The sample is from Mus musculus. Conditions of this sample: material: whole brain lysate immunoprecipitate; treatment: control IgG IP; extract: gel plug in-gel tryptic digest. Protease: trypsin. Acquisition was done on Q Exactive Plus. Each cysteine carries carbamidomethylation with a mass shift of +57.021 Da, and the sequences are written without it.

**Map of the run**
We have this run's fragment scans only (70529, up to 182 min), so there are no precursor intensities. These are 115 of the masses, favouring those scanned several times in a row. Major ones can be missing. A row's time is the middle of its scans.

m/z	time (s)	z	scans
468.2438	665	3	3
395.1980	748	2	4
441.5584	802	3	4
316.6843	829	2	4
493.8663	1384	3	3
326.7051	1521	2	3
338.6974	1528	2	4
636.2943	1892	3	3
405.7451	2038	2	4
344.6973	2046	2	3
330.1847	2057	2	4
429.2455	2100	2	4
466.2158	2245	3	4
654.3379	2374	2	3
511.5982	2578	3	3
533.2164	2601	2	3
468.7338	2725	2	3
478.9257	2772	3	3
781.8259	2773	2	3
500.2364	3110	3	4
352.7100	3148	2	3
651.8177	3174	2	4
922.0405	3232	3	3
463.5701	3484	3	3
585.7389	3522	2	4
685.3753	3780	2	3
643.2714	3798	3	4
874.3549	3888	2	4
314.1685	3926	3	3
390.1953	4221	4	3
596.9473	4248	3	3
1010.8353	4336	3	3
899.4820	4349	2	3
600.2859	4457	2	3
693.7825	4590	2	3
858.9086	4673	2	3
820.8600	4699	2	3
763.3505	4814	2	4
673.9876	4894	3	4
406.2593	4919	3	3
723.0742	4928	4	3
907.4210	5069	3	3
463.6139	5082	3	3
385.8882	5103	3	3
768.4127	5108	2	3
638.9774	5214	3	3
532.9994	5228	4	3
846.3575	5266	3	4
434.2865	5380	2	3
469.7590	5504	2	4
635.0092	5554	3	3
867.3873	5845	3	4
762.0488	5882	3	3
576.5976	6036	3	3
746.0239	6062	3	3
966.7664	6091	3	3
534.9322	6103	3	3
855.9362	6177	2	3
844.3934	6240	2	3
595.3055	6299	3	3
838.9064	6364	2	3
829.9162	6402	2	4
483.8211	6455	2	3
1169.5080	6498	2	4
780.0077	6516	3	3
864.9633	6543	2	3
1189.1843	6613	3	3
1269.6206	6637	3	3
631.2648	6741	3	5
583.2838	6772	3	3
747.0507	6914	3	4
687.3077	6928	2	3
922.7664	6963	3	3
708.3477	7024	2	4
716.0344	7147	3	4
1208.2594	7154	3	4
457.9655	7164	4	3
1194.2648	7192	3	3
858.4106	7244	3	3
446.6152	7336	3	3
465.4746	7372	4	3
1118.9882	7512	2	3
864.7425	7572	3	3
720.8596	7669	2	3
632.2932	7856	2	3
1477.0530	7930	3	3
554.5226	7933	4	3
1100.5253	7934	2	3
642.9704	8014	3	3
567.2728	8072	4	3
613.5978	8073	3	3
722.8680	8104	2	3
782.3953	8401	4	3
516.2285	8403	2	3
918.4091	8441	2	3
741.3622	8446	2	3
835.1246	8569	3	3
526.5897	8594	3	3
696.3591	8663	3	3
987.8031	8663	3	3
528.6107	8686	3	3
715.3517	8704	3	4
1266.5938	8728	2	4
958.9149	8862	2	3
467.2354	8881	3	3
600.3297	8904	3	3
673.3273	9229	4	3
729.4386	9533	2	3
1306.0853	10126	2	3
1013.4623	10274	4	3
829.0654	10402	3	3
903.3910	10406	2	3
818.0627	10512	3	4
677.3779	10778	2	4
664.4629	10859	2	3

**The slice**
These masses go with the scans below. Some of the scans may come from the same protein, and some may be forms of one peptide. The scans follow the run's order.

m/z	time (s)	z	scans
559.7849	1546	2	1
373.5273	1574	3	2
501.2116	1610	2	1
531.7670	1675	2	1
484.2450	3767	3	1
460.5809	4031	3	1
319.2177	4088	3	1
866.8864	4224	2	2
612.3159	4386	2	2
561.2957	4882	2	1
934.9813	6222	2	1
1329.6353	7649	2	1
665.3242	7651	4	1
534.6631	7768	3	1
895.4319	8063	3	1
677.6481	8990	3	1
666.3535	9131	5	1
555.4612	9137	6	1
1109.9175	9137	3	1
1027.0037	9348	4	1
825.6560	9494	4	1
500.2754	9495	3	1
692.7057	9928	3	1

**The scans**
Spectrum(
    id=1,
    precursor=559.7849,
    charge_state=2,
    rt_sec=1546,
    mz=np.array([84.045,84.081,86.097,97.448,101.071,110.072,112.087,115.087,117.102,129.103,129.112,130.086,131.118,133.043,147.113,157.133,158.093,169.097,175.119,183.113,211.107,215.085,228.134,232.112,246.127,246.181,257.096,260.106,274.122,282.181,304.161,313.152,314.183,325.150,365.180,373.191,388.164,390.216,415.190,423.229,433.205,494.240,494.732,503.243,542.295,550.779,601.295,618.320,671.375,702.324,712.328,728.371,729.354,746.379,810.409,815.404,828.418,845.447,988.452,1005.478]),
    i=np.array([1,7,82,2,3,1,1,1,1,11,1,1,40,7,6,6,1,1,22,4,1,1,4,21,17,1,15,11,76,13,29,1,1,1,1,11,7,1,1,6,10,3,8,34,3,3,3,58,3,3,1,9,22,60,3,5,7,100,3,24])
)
Peak annotations:
* 175.119 = y1 +R
* 304.161 = y2 +E
* 433.205 = y3 +E
* 618.320 = y5 +GK
* 746.379 = y6 +Q
* 845.447 = y7 +V
* 423.229 = y7²⁺
* 1005.478 = y8 +C
* 503.243 = y8²⁺
* 274.122 = b2 +IC
* 373.191 = b3 +V
* 815.404 = b7
* 158.093 = y1-NH3
* 415.190 = y3-H2O
* 601.295 = y5-NH3
* 728.371 = y6-H2O
* 729.354 = y6-NH3
* 365.180 = y6-NH3²⁺
* 828.418 = y7-NH3
* 988.452 = y8-NH3
* 494.240 = y8-H2O²⁺
* 494.732 = y8-NH3²⁺
* 246.127 = a2
* 550.779 = prec-H2O²⁺
* 228.134 = internal VQ
* 232.112 = internal CV-CO
* 260.106 = internal CV
* 314.183 = internal QGK
* 388.164 = internal CVQ
* 84.045 = immonium E-H2O
* 84.081 = immonium K-NH3
* 86.097 = immonium L/I
* 101.071 = immonium Q
* 112.087 = immonium R-NH3
* 129.112 = immonium R
* 133.043 = immonium C(cam)
Best hit: ICVQGKEER - high, 99%
Source protein: Unconventional myosin-VI (Myo6, Q64331)

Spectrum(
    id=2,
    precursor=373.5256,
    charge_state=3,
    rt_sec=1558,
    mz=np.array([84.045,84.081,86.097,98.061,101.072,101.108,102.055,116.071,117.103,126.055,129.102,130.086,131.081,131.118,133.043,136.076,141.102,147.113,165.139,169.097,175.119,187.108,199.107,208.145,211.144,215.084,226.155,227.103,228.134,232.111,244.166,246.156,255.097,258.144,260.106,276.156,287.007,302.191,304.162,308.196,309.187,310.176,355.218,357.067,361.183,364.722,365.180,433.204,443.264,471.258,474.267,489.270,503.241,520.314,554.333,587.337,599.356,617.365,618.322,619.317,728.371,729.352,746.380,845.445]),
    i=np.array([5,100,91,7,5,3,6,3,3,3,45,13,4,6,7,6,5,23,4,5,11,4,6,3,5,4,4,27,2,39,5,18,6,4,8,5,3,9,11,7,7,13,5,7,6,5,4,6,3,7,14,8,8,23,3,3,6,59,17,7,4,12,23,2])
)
Same neutral mass as scan 1, in a different charge state and at about the same time. Recurring here: scan 1's y1, y2, y3, y5, y6, y7 and y8²⁺.
Peak annotations:
* 175.119 = y1 +R
* 304.162 = y2 +E
* 433.204 = y3 +E
* 618.322 = y5 +GK
* 746.380 = y6 +Q
* 845.445 = y7 +V
* 503.241 = y8²⁺ +C
* 728.371 = y6-H2O
* 729.352 = y6-NH3
* 365.180 = y6-NH3²⁺
* 84.045 = immonium E-H2O
* 84.081 = immonium K-NH3
* 86.097 = immonium L/I
* 101.072 = immonium Q
* 101.108 = immonium K
* 102.055 = immonium E
* 133.043 = immonium C(cam)
Best hit: ICVQGKEER - high, 99%
Source protein: Unconventional myosin-VI (Myo6, Q64331)

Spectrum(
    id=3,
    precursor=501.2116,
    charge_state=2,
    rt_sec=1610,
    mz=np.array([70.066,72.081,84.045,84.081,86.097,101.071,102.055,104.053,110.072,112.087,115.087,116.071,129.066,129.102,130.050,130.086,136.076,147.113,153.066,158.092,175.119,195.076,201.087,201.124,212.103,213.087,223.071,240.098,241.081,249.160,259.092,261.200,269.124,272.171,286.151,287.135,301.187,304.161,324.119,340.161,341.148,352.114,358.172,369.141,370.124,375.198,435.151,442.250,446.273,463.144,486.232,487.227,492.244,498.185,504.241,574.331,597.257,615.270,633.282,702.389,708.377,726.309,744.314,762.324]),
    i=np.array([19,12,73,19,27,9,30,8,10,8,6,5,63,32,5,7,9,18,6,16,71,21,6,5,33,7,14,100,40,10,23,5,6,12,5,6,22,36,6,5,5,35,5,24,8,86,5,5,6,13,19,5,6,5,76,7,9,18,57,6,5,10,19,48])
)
Peak annotations:
* 175.119 = y1 +R
* 304.161 = y2 +E
* 375.198 = y3 +A
* 504.241 = y4 +E
* 633.282 = y5 +E
* 762.324 = y6 +E
* 240.098 = b2 +[Gln->pyro-Glu]-QQ
* 369.141 = b3 +E
* 498.185 = b4 +E
* 158.092 = y1-NH3
* 286.151 = y2-H2O
* 287.135 = y2-NH3
* 358.172 = y3-NH3
* 486.232 = y4-H2O
* 615.270 = y5-H2O
* 744.314 = y6-H2O
* 223.071 = b2-NH3
* 352.114 = b3-NH3
* 84.045 = a1
* 212.103 = a2
* 341.148 = a3
* 201.087 = internal EA
* 241.081 = internal EE-H2O
* 259.092 = internal EE
* 101.071 = immonium Q
* 102.055 = immonium E
* 112.087 = immonium R-NH3
Best hit: [Gln->pyro-Glu]-QQEEEAER - high, 99%
Source protein: Unconventional myosin-VI (Myo6, Q64331)

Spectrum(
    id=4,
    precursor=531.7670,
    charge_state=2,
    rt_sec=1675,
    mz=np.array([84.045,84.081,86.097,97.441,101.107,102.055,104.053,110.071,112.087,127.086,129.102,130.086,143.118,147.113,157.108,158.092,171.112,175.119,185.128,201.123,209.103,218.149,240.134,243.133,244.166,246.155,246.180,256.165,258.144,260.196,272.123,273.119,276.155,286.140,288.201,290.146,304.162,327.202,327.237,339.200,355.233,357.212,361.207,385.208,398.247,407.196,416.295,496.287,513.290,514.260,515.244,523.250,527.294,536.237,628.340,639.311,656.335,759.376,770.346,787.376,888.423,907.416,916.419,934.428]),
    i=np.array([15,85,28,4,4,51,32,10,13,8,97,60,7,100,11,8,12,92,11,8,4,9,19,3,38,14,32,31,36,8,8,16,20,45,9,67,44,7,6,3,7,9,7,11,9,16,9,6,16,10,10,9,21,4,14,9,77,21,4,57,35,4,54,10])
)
Peak annotations:
* 147.113 = y1 +K
* 276.155 = y2 +E
* 407.196 = y3 +M
* 536.237 = y4 +E
* 398.247 = b3 +RIQ
* 527.294 = b4 +E
* 656.335 = b5 +E
* 787.376 = b6 +M
* 916.419 = b7 +E
* 129.102 = y1-H2O
* 130.086 = y1-NH3
* 258.144 = y2-H2O
* 639.311 = b5-NH3
* 770.346 = b6-NH3
* 628.340 = a5
* 759.376 = a6
* 888.423 = a7
* 523.250 = prec-NH3²⁺
* 84.045 = immonium E-H2O
* 84.081 = immonium K-NH3
* 86.097 = immonium L/I
* 101.107 = immonium K
* 102.055 = immonium E
* 104.053 = immonium M
* 112.087 = immonium R-NH3
Best hit: RIQEEMEK - high, 99%
Source protein: Unconventional myosin-VI (Myo6, Q64331)

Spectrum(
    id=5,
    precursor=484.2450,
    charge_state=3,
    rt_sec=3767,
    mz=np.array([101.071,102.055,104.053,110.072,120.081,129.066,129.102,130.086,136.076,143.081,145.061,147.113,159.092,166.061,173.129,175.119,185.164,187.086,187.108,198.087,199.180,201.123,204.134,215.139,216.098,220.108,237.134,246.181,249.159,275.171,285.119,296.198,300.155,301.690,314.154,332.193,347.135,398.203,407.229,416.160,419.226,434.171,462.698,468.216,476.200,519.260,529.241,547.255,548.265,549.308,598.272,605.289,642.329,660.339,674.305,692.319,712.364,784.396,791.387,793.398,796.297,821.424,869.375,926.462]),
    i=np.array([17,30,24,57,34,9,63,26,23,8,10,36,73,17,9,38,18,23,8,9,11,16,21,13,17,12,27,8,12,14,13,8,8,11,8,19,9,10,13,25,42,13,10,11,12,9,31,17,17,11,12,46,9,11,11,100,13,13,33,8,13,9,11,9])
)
Peak annotations:
* 147.113 = y1 +K
* 204.134 = y2 +G
* 275.171 = y3 +A
* 332.193 = y4 +G
* 419.226 = y5 +S
* 548.265 = y6 +E
* 605.289 = y7 +G
* 692.319 = y8 +S
* 791.387 = y9 +V
* 347.135 = b3 +MSQ
* 434.171 = b4 +S
* 547.255 = b5 +I
* 660.339 = b6 +I
* 129.102 = y1-H2O
* 130.086 = y1-NH3
* 187.108 = y2-NH3
* 674.305 = y8-H2O
* 416.160 = b4-H2O
* 529.241 = b5-H2O
* 642.329 = b6-H2O
* 519.260 = a5
* 198.087 = internal SGA-H2O
* 216.098 = internal SGA
* 101.071 = immonium Q
* 102.055 = immonium E
* 104.053 = immonium M
Best hit: MSQSIIVSGESGAGK - high, 99%
Source protein: Unconventional myosin-VI (Myo6, Q64331)

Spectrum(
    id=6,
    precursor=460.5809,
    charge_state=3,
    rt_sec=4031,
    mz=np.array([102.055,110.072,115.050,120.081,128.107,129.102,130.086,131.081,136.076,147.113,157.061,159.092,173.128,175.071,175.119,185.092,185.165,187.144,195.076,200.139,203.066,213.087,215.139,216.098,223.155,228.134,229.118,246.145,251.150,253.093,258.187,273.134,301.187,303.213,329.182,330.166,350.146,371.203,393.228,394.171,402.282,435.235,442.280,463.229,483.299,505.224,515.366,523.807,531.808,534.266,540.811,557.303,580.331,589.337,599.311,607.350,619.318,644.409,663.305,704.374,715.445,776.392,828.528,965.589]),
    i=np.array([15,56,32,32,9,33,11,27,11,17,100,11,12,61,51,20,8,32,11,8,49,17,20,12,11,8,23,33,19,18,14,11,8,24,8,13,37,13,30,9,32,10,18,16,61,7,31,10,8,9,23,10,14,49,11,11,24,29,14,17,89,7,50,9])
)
Peak annotations:
* 175.119 = y1 +R
* 303.213 = y2 +K
* 402.282 = y3 +V
* 515.366 = y4 +L
* 258.187 = y4²⁺
* 644.409 = y5 +E
* 715.445 = y6 +A
* 828.528 = y7 +L
* 965.589 = y8 +H
* 483.299 = y8²⁺
* 540.811 = y9²⁺ +D
* 589.337 = y10²⁺ +P
* 393.228 = y10³⁺
* 203.066 = b2 +SD
* 531.808 = y9-H2O²⁺
* 580.331 = y10-H2O²⁺
* 175.071 = a2
* 185.092 = internal DP-CO
* 213.087 = internal DP
* 223.155 = internal HL-CO
* 251.150 = internal HL
* 253.093 = internal DH
* 350.146 = internal PDH
* 463.229 = internal PDHL
* 534.266 = internal PDHLA
* 663.305 = internal PDHLAE
* 102.055 = immonium E
* 110.072 = immonium H
Best hit: SDPDHLAELVKR - high, 99%
Source protein: Unconventional myosin-VI (Myo6, Q64331)

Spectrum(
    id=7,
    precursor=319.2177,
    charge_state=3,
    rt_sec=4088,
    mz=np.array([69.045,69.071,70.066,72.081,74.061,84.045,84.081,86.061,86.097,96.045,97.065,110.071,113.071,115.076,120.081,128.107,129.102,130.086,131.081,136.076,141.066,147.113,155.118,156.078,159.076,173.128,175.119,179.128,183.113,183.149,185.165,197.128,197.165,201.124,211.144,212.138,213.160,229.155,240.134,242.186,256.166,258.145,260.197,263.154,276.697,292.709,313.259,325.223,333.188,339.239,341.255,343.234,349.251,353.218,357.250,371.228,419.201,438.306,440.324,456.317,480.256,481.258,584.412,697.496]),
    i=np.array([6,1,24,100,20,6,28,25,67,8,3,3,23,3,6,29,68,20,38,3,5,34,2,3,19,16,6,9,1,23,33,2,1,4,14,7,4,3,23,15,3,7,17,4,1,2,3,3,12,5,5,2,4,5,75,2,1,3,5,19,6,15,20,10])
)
Peak annotations:
* 147.113 = y1 +K
* 74.061 = y1²⁺
* 260.197 = y2 +L
* 357.250 = y3 +P
* 179.128 = y3²⁺
* 456.317 = y4 +V
* 584.412 = y5 +K
* 292.709 = y5²⁺
* 697.496 = y6 +I
* 349.251 = y6²⁺
* 159.076 = b2 +GT
* 258.145 = b3 +V
* 371.228 = b4 +I
* 129.102 = y1-H2O
* 130.086 = y1-NH3
* 242.186 = y2-H2O
* 339.239 = y3-H2O
* 438.306 = y4-H2O
* 141.066 = b2-H2O
* 240.134 = b3-H2O
* 353.218 = b4-H2O
* 131.081 = a2
* 343.234 = a4
* 173.128 = internal TV-CO
* 183.113 = internal TV-H2O
* 183.149 = internal PL-CO
* 185.165 = internal VI-CO
* 197.128 = internal VP
* 201.124 = internal TV
* 211.144 = internal PL
* 213.160 = internal VI
* 325.223 = internal KVP
* 341.255 = internal VIK
* 440.324 = internal VIKV
* 70.066 = immonium P
* 72.081 = immonium V
* 84.081 = immonium K-NH3
* 86.097 = immonium L/I
Best hit: GTVIKVPLK at M+1 - high, 99%
Source protein: Unconventional myosin-VI (Myo6, Q64331)

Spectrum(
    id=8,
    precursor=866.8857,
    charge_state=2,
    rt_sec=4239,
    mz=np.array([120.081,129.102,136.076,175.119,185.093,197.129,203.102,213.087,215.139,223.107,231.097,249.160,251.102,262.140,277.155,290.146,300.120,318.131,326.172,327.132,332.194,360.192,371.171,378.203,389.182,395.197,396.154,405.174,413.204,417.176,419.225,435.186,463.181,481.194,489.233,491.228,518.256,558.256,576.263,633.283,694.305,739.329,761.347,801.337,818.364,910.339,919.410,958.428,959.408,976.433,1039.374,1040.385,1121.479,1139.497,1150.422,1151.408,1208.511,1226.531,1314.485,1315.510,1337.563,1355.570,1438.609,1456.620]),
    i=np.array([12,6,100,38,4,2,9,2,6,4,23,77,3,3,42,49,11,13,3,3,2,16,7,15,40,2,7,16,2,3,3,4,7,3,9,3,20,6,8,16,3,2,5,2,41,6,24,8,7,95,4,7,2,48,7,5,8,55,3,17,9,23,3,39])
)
Peak annotations:
* 175.119 = y1 +R
* 290.146 = y2 +D
* 405.174 = y3 +D
* 518.256 = y4 +I
* 633.283 = y5 +D
* 761.347 = y6 +Q
* 818.364 = y7 +G
* 919.410 = y8 +T
* 976.433 = y9 +G
* 1139.497 = y10 +Y
* 1226.531 = y11 +S
* 1355.570 = y12 +E
* 1456.620 = y13 +T
* 277.155 = b2 +YL
* 378.203 = b3 +T
* 801.337 = y7-NH3
* 958.428 = y9-H2O
* 959.408 = y9-NH3
* 1121.479 = y10-H2O
* 1208.511 = y11-H2O
* 1337.563 = y12-H2O
* 1438.609 = y13-H2O
* 360.192 = b3-H2O
* 489.233 = b4-H2O
* 576.263 = b5-H2O
* 739.329 = b6-H2O
* 249.160 = a2
* 197.129 = internal LT-H2O
* 203.102 = internal TE-CO
* 213.087 = internal TE-H2O
* 215.139 = internal LT
* 223.107 = internal SY-CO
* 231.097 = internal TE
* 251.102 = internal SY
* 300.120 = internal TES-H2O
* 318.131 = internal TES
* 481.194 = internal TESY
* 136.076 = immonium Y
Best hit: YLTESYGTGQDIDDR - high, 99%
Source protein: Unconventional myosin-VI (Myo6, Q64331)

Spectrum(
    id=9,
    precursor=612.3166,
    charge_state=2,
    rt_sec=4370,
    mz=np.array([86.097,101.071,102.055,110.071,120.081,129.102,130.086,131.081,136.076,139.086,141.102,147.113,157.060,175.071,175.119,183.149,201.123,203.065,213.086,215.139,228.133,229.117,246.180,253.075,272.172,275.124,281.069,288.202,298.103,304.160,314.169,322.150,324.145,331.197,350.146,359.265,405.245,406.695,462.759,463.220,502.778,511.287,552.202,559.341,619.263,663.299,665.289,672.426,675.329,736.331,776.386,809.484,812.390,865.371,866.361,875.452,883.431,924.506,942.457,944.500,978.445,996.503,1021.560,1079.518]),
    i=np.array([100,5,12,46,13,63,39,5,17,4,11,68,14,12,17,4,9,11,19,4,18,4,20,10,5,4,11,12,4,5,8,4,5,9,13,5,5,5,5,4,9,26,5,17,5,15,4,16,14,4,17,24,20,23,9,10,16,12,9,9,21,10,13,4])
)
Compared with scan 6, this peptide measures about 156.10 Da lighter. Recurring here: scan 6's b2. Shifted by that mass: scan 6's y2 to 147.113 (y1 here), y3 to 246.180 (y2 here), y4 to 359.265 (y3 here), y6 to 559.341 (y5 here), y7 to 672.426 (y6 here).
Peak annotations:
* 147.113 = y1 +K
* 246.180 = y2 +V
* 359.265 = y3 +L
* 559.341 = y5 +AE
* 672.426 = y6 +L
* 809.484 = y7 +H
* 405.245 = y7²⁺
* 924.506 = y8 +D
* 462.759 = y8²⁺
* 1021.560 = y9 +P
* 511.287 = y9²⁺
* 203.065 = b2 +SD
* 552.202 = b5 +PDH
* 665.289 = b6 +L
* 736.331 = b7 +A
* 865.371 = b8 +E
* 978.445 = b9 +L
* 129.102 = y1-H2O
* 130.086 = y1-NH3
* 502.778 = y9-NH3²⁺
* 324.145 = b6-H2O²⁺
* 175.071 = a2
* 213.086 = internal DP
* 314.169 = internal LAE
* 350.146 = internal PDH
* 86.097 = immonium L/I
* 102.055 = immonium E
* 110.071 = immonium H
Best hit: SDPDHLAELVK - high, 99%
Source protein: Unconventional myosin-VI (Myo6, Q64331)

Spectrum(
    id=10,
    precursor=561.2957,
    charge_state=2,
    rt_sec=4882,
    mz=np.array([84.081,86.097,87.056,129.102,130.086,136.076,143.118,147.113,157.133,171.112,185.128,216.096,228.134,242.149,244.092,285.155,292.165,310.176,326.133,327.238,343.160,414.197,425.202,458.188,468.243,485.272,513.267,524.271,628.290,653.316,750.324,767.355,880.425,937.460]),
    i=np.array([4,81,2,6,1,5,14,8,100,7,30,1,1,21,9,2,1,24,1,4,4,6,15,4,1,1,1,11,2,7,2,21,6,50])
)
Peak annotations:
* 147.113 = y1 +K
* 310.176 = y2 +Y
* 425.202 = y3 +D
* 524.271 = y4 +V
* 653.316 = y5 +E
* 767.355 = y6 +N
* 937.460 = y8 +GL
* 185.128 = b2 +AL
* 242.149 = b3 +G
* 129.102 = y1-H2O
* 130.086 = y1-NH3
* 292.165 = y2-H2O
* 750.324 = y6-NH3
* 157.133 = a2
* 143.118 = internal LG-CO
* 171.112 = internal LG
* 216.096 = internal NE-CO
* 228.134 = internal LN
* 244.092 = internal NE
* 285.155 = internal GLN
* 343.160 = internal NEV
* 414.197 = internal GLNE
* 458.188 = internal NEVD
* 84.081 = immonium K-NH3
* 86.097 = immonium L/I
* 87.056 = immonium N
* 136.076 = immonium Y
Best hit: ALGLNEVDYK - high, 99%
Source protein: Unconventional myosin-VI (Myo6, Q64331)

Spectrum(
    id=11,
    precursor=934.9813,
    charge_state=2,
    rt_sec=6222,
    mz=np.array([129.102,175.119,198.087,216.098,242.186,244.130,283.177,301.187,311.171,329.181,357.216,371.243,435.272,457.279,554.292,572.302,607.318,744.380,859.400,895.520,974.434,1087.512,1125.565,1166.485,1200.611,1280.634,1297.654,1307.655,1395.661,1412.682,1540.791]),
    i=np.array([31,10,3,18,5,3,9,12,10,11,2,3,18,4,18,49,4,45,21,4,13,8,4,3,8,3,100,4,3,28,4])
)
Peak annotations:
* 175.119 = y1 +R
* 435.272 = y3 +FI
* 607.318 = y5 +GD
* 744.380 = y6 +H
* 859.400 = y7 +D
* 974.434 = y8 +D
* 1087.512 = y9 +L
* 1200.611 = y10 +L
* 1297.654 = y11 +P
* 1412.682 = y12 +D
* 1540.791 = y13 +K
* 216.098 = b3 +AGS
* 329.181 = b4 +L
* 457.279 = b5 +K
* 572.302 = b6 +D
* 895.520 = b9 +PLL
* 1125.565 = b11 +DD
* 1280.634 = y11-NH3
* 1395.661 = y12-NH3
* 198.087 = b3-H2O
* 311.171 = b4-H2O
* 554.292 = b6-H2O
* 301.187 = a4
* 242.186 = internal LK
* 244.130 = internal KD
* 357.216 = internal LKD
Best hit: AGSLKDPLLDDHGDFIR - high, 99%
Source protein: Unconventional myosin-VI (Myo6, Q64331)

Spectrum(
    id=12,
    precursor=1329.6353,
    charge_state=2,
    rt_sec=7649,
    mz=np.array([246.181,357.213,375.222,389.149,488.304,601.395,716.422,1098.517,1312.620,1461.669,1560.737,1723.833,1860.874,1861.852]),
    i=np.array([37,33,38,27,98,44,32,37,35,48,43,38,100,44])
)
Peak annotations:
* 246.181 = y2 +VK
* 375.222 = y3 +E
* 488.304 = y4 +I
* 601.395 = y5 +L
* 716.422 = y6 +D
* 1461.669 = y12
* 1560.737 = y13 +V
* 1723.833 = y14 +Y
* 1860.874 = y15 +H
* 1098.517 = b10
* 1312.620 = b12 +VD
* 357.213 = y3-H2O
* 389.149 = internal DCI
Best hit: EGLGVNEVHYVDNQDCIDLIEVK - fairly high, 90%
Source protein: Unconventional myosin-VI (Myo6, Q64331)

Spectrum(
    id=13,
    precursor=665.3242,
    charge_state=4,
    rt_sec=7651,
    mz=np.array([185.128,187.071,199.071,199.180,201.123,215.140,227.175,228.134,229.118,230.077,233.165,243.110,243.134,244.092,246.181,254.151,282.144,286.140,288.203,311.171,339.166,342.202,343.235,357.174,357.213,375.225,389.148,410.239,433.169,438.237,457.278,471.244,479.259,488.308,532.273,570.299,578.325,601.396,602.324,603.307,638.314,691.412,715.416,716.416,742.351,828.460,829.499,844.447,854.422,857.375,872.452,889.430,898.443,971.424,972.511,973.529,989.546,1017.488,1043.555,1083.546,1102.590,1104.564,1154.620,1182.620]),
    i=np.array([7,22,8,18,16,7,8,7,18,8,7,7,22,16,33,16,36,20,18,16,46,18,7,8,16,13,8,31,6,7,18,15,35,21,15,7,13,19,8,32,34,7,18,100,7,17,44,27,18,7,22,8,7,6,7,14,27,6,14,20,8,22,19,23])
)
Same neutral mass as scan 12, at another charge and at about the same time. The peaks in common include scan 12's y2, y3, y4, y5 and y6.
Peak annotations:
* 246.181 = y2 +VK
* 375.225 = y3 +E
* 488.308 = y4 +I
* 601.396 = y5 +L
* 716.416 = y6 +D
* 829.499 = y7 +I
* 989.546 = y8 +C
* 1104.564 = y9 +D
* 187.071 = b2 +EG
* 357.174 = b4 +LG
* 570.299 = b6 +VN
* 357.213 = y3-H2O
* 972.511 = y8-NH3
* 282.144 = b3-H2O
* 339.166 = b4-H2O
* 438.237 = b5-H2O
* 228.134 = internal GLG
* 342.202 = internal IDL
* 389.148 = internal DCI
* 471.244 = internal DLIE
Best hit: EGLGVNEVHYVDNQDCIDLIEVK - high, 99%
Source protein: Unconventional myosin-VI (Myo6, Q64331)

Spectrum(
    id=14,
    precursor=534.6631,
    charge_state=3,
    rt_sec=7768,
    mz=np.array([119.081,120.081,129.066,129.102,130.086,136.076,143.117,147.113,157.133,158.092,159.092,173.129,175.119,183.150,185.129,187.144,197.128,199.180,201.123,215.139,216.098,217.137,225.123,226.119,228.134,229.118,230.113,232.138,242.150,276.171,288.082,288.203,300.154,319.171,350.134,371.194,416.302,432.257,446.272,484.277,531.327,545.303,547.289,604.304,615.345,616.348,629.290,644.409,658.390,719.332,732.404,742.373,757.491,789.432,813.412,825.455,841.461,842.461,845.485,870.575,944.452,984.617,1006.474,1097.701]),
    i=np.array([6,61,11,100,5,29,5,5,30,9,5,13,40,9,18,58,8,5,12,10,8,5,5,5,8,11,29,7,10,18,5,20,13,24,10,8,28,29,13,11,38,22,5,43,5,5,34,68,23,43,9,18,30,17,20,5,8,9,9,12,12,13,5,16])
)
Peak annotations:
* 175.119 = y1 +R
* 288.203 = y2 +L
* 416.302 = y3 +K
* 531.327 = y4 +D
* 644.409 = y5 +L
* 757.491 = y6 +L
* 870.575 = y7 +L
* 984.617 = y8 +N
* 1097.701 = y9 +L
* 276.171 = b2 +FK
* 732.404 = b6
* 845.485 = b7 +L
* 158.092 = y1-NH3
* 120.081 = immonium F
Best hit: FKTQLNLLLDKLR - high, 99%
Source protein: Unconventional myosin-VI (Myo6, Q64331)
Probable co-eluting peptide: LAVEALSSLDGDLSGR (3+, m/z 534.95): b2 185.129, y2 232.138, y3 319.171, y4 432.257, b5 484.277, y6 604.304, y7 719.332, y10 1006.474

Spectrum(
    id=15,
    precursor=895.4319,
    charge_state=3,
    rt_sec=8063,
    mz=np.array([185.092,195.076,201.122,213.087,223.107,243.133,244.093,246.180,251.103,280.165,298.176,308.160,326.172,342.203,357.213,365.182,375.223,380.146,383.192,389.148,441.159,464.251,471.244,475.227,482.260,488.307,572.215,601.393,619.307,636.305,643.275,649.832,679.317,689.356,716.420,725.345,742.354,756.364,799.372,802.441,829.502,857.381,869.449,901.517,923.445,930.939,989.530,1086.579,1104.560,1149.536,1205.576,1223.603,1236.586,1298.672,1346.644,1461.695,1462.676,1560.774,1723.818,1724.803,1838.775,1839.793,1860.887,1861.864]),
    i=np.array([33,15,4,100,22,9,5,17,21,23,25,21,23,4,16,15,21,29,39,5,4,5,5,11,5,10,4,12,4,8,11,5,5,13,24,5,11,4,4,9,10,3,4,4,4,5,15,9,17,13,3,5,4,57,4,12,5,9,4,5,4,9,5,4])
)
Compared with scan 13, the neutral mass is about 26.01 Da heavier. Recurring here: that scan's y2, y3, y4, y5, y6, y7, y8 and y9.
Peak annotations:
* 246.180 = y2 +VK
* 375.223 = y3 +E
* 488.307 = y4 +I
* 601.393 = y5 +L
* 716.420 = y6 +D
* 829.502 = y7 +I
* 989.530 = y8 +C
* 1104.560 = y9 +D
* 1346.644 = y11 +NQ
* 1461.695 = y12 +D
* 1560.774 = y13 +V
* 1723.818 = y14 +Y
* 1860.887 = y15 +H
* 930.939 = y15²⁺
* 213.087 = b2 +[Delta:H(2)C(2)]-EG
* 326.172 = b3 +L
* 383.192 = b4 +G
* 482.260 = b5 +V
* 725.345 = b7 +NE
* 1223.603 = b11
* 357.213 = y3-H2O
* 195.076 = b2-H2O
* 308.160 = b3-H2O
* 365.182 = b4-H2O
* 464.251 = b5-H2O
* 1205.576 = b11-H2O
* 1838.775 = b16-NH3
* 185.092 = a2
* 298.176 = a3
* 243.133 = internal IE
* 244.093 = internal NE
* 342.203 = internal IDL
* 389.148 = internal DCI
* 471.244 = internal DLIE
* 1839.793 = b16-NH3 M+1
Best hit: [Delta:H(2)C(2)]-EGLGVNEVHYVDNQDCIDLIEVK - fairly high, 85%
Source protein: Unconventional myosin-VI (Myo6, Q64331)

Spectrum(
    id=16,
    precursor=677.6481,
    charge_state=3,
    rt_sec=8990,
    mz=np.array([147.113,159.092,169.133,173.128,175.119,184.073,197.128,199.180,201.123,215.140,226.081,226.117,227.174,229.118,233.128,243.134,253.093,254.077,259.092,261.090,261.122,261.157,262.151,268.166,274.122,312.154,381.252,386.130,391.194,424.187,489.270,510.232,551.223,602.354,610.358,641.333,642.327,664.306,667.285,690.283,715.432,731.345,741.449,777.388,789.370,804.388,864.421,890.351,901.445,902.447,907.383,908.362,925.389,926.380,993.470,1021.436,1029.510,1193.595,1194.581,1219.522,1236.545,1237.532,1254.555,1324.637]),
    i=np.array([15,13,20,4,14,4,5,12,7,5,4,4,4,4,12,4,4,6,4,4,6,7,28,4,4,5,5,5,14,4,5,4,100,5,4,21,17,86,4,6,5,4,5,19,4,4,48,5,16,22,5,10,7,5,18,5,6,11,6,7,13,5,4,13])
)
Peak annotations:
* 175.119 = y1 +R
* 262.151 = y2 +S
* 391.194 = y3 +E
* 551.223 = y4 +C
* 664.306 = y5 +I
* 777.388 = y6 +L
* 864.421 = y7 +S
* 993.470 = y8 +E
* 1193.595 = y10 +SL
* 1324.637 = y11 +M
* 731.345 = y12²⁺ +H
* 386.130 = b3 +[Acetyl]-NND
* 925.389 = b8
* 1254.555 = b11 +LES
* 253.093 = b2-H2O
* 254.077 = b2-NH3
* 690.283 = b6-NH3
* 907.383 = b8-H2O
* 908.362 = b8-NH3
* 1021.436 = b9-NH3
* 1236.545 = b11-H2O
* 1237.532 = b11-NH3
* 173.128 = internal SL-CO
* 199.180 = internal LI-CO
* 201.123 = internal SL
* 215.140 = internal LE-CO
* 227.174 = internal LI
* 243.134 = internal LE
* 274.122 = internal IC
Best hit: [Acetyl]-NNDALHMSLESLICESR - fairly high, 85%
Source protein: Unconventional myosin-VI (Myo6, Q64331)

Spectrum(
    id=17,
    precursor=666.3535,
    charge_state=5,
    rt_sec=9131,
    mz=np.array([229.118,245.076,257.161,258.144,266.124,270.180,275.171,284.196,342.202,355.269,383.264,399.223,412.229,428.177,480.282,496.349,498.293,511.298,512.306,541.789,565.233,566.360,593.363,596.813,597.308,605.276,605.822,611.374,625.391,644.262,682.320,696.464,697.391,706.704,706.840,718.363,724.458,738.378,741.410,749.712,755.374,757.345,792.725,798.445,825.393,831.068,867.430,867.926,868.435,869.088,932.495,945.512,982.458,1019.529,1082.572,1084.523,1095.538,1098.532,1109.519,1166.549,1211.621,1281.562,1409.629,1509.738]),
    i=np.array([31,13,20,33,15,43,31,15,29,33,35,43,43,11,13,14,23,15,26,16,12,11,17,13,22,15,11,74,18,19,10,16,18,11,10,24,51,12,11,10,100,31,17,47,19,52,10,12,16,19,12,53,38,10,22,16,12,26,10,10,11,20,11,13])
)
Peak annotations:
* 275.171 = y2 +QK
* 412.229 = y3 +H
* 511.298 = y4 +V
* 697.391 = y6 +SV
* 798.445 = y7 +T
* 945.512 = y8 +F
* 1082.572 = y9 +H
* 541.789 = y9²⁺
* 605.822 = y10²⁺ +Q
* 1509.738 = y13 +PSD
* 755.374 = y13²⁺
* 867.926 = y15²⁺ +PQ
* 706.704 = y18³⁺ +NRL
* 749.712 = y19³⁺ +E
* 792.725 = y20³⁺ +E
* 831.068 = y21³⁺ +D
* 270.180 = b3 +LVG
* 383.264 = b4 +I
* 496.349 = b5 +L
* 611.374 = b6 +D
* 724.458 = b7 +I
* 257.161 = y2-H2O
* 258.144 = y2-NH3
* 596.813 = y10-H2O²⁺
* 597.308 = y10-NH3²⁺
* 593.363 = b6-H2O
* 355.269 = a4
* 696.464 = a7
* 229.118 = internal LD
* 245.076 = internal DE
* 266.124 = internal QH
* 284.196 = internal GIL
* 342.202 = internal ILD
* 399.223 = internal GILD
* 428.177 = internal QPSD
* 565.233 = internal PSDQH
* 868.435 = y15²⁺ M+1
Best hit: LVGILDILDEENRLPQPSDQHFTSVVHQK - high, 99%
Source protein: Unconventional myosin-VI (Myo6, Q64331)

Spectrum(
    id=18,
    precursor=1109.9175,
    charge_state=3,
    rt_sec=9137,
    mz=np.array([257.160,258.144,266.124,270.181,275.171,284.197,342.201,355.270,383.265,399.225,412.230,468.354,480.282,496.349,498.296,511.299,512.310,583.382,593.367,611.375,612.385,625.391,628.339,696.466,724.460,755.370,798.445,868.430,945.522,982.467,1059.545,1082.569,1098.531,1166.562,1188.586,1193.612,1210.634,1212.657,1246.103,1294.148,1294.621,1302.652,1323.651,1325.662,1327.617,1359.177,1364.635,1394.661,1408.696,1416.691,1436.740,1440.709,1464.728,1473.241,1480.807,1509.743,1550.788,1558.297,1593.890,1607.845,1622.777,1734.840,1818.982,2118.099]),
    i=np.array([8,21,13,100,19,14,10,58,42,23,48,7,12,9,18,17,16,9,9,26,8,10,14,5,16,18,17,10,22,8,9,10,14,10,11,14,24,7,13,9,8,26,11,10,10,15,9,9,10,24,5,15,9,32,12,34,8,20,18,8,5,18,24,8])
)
Same neutral mass as scan 17, at another charge and at about the same time. Shared peaks include that scan's y2, y3, y4, y7, y8, y9, y13 and y13²⁺.
Peak annotations:
* 275.171 = y2 +QK
* 412.230 = y3 +H
* 511.299 = y4 +V
* 798.445 = y7 +TSV
* 945.522 = y8 +F
* 1082.569 = y9 +H
* 1325.662 = y11 +DQ
* 1509.743 = y13 +PS
* 755.370 = y13²⁺
* 1734.840 = y15 +PQ
* 1188.586 = y20²⁺
* 1246.103 = y21²⁺ +D
* 1302.652 = y22²⁺ +L
* 1359.177 = y23²⁺ +I
* 1416.691 = y24²⁺ +D
* 1473.241 = y25²⁺ +L
* 1558.297 = y27²⁺ +GI
* 1607.845 = y28²⁺ +V
* 270.181 = b3 +LVG
* 383.265 = b4 +I
* 496.349 = b5 +L
* 611.375 = b6 +D
* 724.460 = b7 +I
* 1210.634 = b11
* 1480.807 = b13 +NR
* 1593.890 = b14 +L
* 1818.982 = b16 +PQ
* 2118.099 = b19 +PSD
* 1059.545 = b19²⁺
* 257.160 = y2-H2O
* 258.144 = y2-NH3
* 1193.612 = y10-NH3
* 1394.661 = y12-H2O
* 1294.148 = y22-NH3²⁺
* 1464.728 = y25-NH3²⁺
* 593.367 = b6-H2O
* 355.270 = a4
* 468.354 = a5
* 583.382 = a6
* 696.466 = a7
* 266.124 = internal QH
* 284.197 = internal GIL
* 342.201 = internal ILD
* 399.225 = internal GILD
Best hit: LVGILDILDEENRLPQPSDQHFTSVVHQK - high, 99%
Source protein: Unconventional myosin-VI (Myo6, Q64331)

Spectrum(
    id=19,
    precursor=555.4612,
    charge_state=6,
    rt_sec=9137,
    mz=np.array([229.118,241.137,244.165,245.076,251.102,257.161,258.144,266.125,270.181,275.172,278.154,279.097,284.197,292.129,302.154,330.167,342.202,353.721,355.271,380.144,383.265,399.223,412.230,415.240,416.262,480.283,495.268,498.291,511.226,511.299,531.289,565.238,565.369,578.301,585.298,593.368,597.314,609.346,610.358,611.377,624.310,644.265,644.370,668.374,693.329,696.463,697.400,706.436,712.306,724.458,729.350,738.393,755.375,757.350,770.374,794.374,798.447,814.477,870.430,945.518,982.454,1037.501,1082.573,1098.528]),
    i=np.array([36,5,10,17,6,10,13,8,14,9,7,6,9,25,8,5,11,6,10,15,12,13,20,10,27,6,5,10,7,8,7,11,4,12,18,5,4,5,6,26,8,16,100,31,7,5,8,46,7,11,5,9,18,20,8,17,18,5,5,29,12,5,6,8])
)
Same neutral mass as scan 18, in a different charge state and at about the same time. Recurring here: that scan's b7, y2, y3, y4, y7, y8, y9 and y13²⁺.
Peak annotations:
* 275.172 = y2 +QK
* 412.230 = y3 +H
* 511.299 = y4 +V
* 697.400 = y6 +SV
* 798.447 = y7 +T
* 945.518 = y8 +F
* 1082.573 = y9 +H
* 755.375 = y13²⁺
* 270.181 = b3 +LVG
* 383.265 = b4 +I
* 611.377 = b6 +LD
* 724.458 = b7 +I
* 257.161 = y2-H2O
* 258.144 = y2-NH3
* 593.368 = b6-H2O
* 355.271 = a4
* 696.463 = a7
* 284.197 = internal GIL
* 342.202 = internal ILD
* 399.223 = internal GILD
* 565.238 = internal PSDQH
* 712.306 = internal PSDQHF
Best hit: LVGILDILDEENRLPQPSDQHFTSVVHQK - fairly high, 90%
Source protein: Unconventional myosin-VI (Myo6, Q64331)

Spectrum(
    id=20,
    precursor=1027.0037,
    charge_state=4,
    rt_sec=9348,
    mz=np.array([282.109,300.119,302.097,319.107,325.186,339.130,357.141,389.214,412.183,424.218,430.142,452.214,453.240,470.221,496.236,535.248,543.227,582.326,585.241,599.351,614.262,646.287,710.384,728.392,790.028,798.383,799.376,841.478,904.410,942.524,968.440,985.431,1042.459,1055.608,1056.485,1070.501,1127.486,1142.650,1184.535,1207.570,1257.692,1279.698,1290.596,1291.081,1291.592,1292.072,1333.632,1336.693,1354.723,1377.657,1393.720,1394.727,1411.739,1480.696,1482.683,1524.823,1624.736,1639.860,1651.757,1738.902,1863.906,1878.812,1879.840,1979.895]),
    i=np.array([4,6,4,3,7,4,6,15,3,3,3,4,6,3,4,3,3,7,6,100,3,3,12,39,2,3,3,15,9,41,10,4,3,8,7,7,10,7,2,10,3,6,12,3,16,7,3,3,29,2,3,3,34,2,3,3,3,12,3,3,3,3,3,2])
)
Peak annotations:
* 389.214 = y3 +NQK
* 599.351 = y5 +PL
* 728.392 = y6 +E
* 841.478 = y7 +I
* 942.524 = y8 +T
* 1055.608 = y9 +L
* 1142.650 = y10 +S
* 1354.723 = y12 +PD
* 1411.739 = y13 +G
* 1524.823 = y14 +I
* 1639.860 = y15 +D
* 1738.902 = y16 +V
* 799.376 = b7
* 985.431 = b8 +W
* 1056.485 = b9 +A
* 1290.596 = b11 +PH
* 535.248 = b14³⁺ +PTD
* 904.410 = b16²⁺ +GF
* 968.440 = b17²⁺ +Q
* 1127.486 = b20²⁺ +M[Oxidation]GN
* 1291.081 = b23²⁺ +IVD
* 582.326 = y5-NH3
* 710.384 = y6-H2O
* 1336.693 = y12-H2O
* 1393.720 = y13-H2O
* 1394.727 = y13-NH3
* 585.241 = b5-H2O
* 282.109 = internal PDS-H2O
* 300.119 = internal PDS
* 302.097 = internal EDG
* 319.107 = internal M[Oxidation]GN
* 325.186 = internal PLN
* 357.141 = internal GPDS
* 646.287 = internal PTDGFQ
* 1291.592 = b11 M+1
Best hit: [Acetyl]-MEDGKPVWAPHPTDGFQM[Oxidation]GNIVDIGPDSLTIEPLNQK - fairly high, 90%
Source protein: Unconventional myosin-VI (Myo6, Q64331)

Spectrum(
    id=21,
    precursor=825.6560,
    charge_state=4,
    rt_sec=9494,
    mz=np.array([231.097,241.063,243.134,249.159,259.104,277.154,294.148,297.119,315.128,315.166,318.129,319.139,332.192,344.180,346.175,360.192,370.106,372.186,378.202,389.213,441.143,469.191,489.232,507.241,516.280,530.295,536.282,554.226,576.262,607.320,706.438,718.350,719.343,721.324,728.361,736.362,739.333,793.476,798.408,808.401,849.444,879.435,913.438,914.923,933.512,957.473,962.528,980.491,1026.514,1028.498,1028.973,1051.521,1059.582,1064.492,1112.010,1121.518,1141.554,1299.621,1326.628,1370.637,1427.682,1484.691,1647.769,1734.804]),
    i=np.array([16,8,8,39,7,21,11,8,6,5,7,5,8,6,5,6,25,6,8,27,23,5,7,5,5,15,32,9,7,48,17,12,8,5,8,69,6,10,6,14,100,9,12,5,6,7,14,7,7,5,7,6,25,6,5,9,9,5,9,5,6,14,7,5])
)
Peak annotations:
* 332.192 = y3 +NAK
* 389.213 = y4 +G
* 536.282 = y5 +F
* 607.320 = y6 +A
* 736.362 = y7 +E
* 849.444 = y8 +L
* 962.528 = y9 +L
* 1059.582 = y10 +P
* 530.295 = y10²⁺
* 277.154 = b2 +YL
* 378.202 = b3 +T
* 507.241 = b4 +E
* 315.166 = y3-NH3
* 372.186 = y4-NH3
* 718.350 = y7-H2O
* 360.192 = b3-H2O
* 489.232 = b4-H2O
* 576.262 = b5-H2O
* 739.333 = b6-H2O
* 1112.010 = b20-H2O²⁺
* 249.159 = a2
* 231.097 = internal TE
* 243.134 = internal LE
* 297.119 = internal EAN-H2O
* 315.128 = internal EAN
* 318.129 = internal TES
* 319.139 = internal FGN
* 344.180 = internal LTE
Best hit: YLTESYGTGQDIDDRIVEANPLLEAFGNAK - fairly high, 90%
Source protein: Unconventional myosin-VI (Myo6, Q64331)

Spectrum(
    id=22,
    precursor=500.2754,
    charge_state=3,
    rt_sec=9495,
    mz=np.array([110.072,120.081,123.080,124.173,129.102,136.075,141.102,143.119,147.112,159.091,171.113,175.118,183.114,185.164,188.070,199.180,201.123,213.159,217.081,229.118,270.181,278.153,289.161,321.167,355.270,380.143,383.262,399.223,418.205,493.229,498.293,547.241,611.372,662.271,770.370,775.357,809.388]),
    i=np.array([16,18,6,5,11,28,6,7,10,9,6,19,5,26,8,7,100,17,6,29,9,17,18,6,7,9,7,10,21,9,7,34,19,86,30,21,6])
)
Compared with scan 19, this peptide measures about 1828.92 Da lighter. Shared peaks include that scan's b3, b4 and b6.
Peak annotations:
* 175.118 = y1 +R
* 289.161 = y2 +N
* 418.205 = y3 +E
* 547.241 = y4 +E
* 662.271 = y5 +D
* 775.357 = y6 +L
* 213.159 = b2 +LV
* 270.181 = b3 +G
* 383.262 = b4 +I
* 611.372 = b6 +LD
* 493.229 = y8-H2O²⁺
* 185.164 = a2
* 355.270 = a4
* 143.119 = internal GI-CO
* 171.113 = internal GI
* 201.123 = internal LD-CO
* 229.118 = internal LD
* 399.223 = internal GILD
Best hit: LVGILDILDEENR - high, 99%
Source protein: Unconventional myosin-VI (Myo6, Q64331)

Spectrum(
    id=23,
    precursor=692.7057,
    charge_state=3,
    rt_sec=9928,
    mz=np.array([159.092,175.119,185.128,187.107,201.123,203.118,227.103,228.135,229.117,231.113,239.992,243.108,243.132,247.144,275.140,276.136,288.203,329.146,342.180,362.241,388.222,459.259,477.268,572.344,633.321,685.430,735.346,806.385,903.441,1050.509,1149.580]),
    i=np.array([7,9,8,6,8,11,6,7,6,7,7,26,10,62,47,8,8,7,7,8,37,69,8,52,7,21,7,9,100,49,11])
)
Peak annotations:
* 362.241 = y3 +SKK
* 477.268 = y4 +D
* 735.346 = y6 +EE
* 806.385 = y7 +A
* 903.441 = y8 +P
* 1050.509 = y9 +F
* 1149.580 = y10 +V
* 275.140 = b2 +[Delta:H(2)C(2)]-TF
* 388.222 = b3 +L
* 459.259 = b4 +A
* 572.344 = b5 +L
* 685.430 = b6 +I
* 247.144 = a2
* 185.128 = internal LA
* 228.135 = internal IN
* 243.108 = internal NQ
Best hit: [Delta:H(2)C(2)]-TFLALINQVFPAEEDSKK - fairly high, 90%
Source protein: Unconventional myosin-VI (Myo6, Q64331)

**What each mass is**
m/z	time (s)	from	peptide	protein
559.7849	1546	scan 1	ICVQGKEER	Myo6
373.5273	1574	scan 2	ICVQGKEER	Myo6
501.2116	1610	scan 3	[Gln->pyro-Glu]-QQEEEAER	Myo6
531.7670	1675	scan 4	RIQEEMEK	Myo6
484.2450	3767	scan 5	MSQSIIVSGESGAGK	Myo6
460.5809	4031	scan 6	SDPDHLAELVKR	Myo6
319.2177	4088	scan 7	GTVIKVPLK at M+1	Myo6
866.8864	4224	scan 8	YLTESYGTGQDIDDR	Myo6
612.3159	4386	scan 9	SDPDHLAELVK	Myo6
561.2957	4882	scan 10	ALGLNEVDYK	Myo6
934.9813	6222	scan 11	AGSLKDPLLDDHGDFIR	Myo6
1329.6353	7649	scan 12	EGLGVNEVHYVDNQDCIDLIEVK	Myo6
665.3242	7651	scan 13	EGLGVNEVHYVDNQDCIDLIEVK	Myo6
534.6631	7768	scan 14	FKTQLNLLLDKLR	Myo6
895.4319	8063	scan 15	[Delta:H(2)C(2)]-EGLGVNEVHYVDNQDCIDLIEVK	Myo6
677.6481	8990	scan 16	[Acetyl]-NNDALHMSLESLICESR	Myo6
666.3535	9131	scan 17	LVGILDILDEENRLPQPSDQHFTSVVHQK	Myo6
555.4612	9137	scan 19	LVGILDILDEENRLPQPSDQHFTSVVHQK	Myo6
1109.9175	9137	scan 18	LVGILDILDEENRLPQPSDQHFTSVVHQK	Myo6
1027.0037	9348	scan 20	[Acetyl]-MEDGKPVWAPHPTDGFQM[Oxidation]GNIVDIGPDSLTIEPLNQK	Myo6
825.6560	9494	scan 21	YLTESYGTGQDIDDRIVEANPLLEAFGNAK	Myo6
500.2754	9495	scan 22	LVGILDILDEENR	Myo6
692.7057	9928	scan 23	[Delta:H(2)C(2)]-TFLALINQVFPAEEDSKK	Myo6

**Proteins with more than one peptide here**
- Scans 1, 2, 3, 4, 5, 6, 7, 8, 9, 10, 11, 12, 13, 14, 15, 16, 17, 18, 19, 20, 21, 22 and 23: 18 peptides of Unconventional myosin-VI (Myo6, Q64331). These scans cover residues 1-37, 40-57, 143-157, 167-196, 235-243, 303-319, 404-412, 499-550, 597-613, 647-659, 741-750, 772-783, 918-925 and 928-935 of its 1262 residues.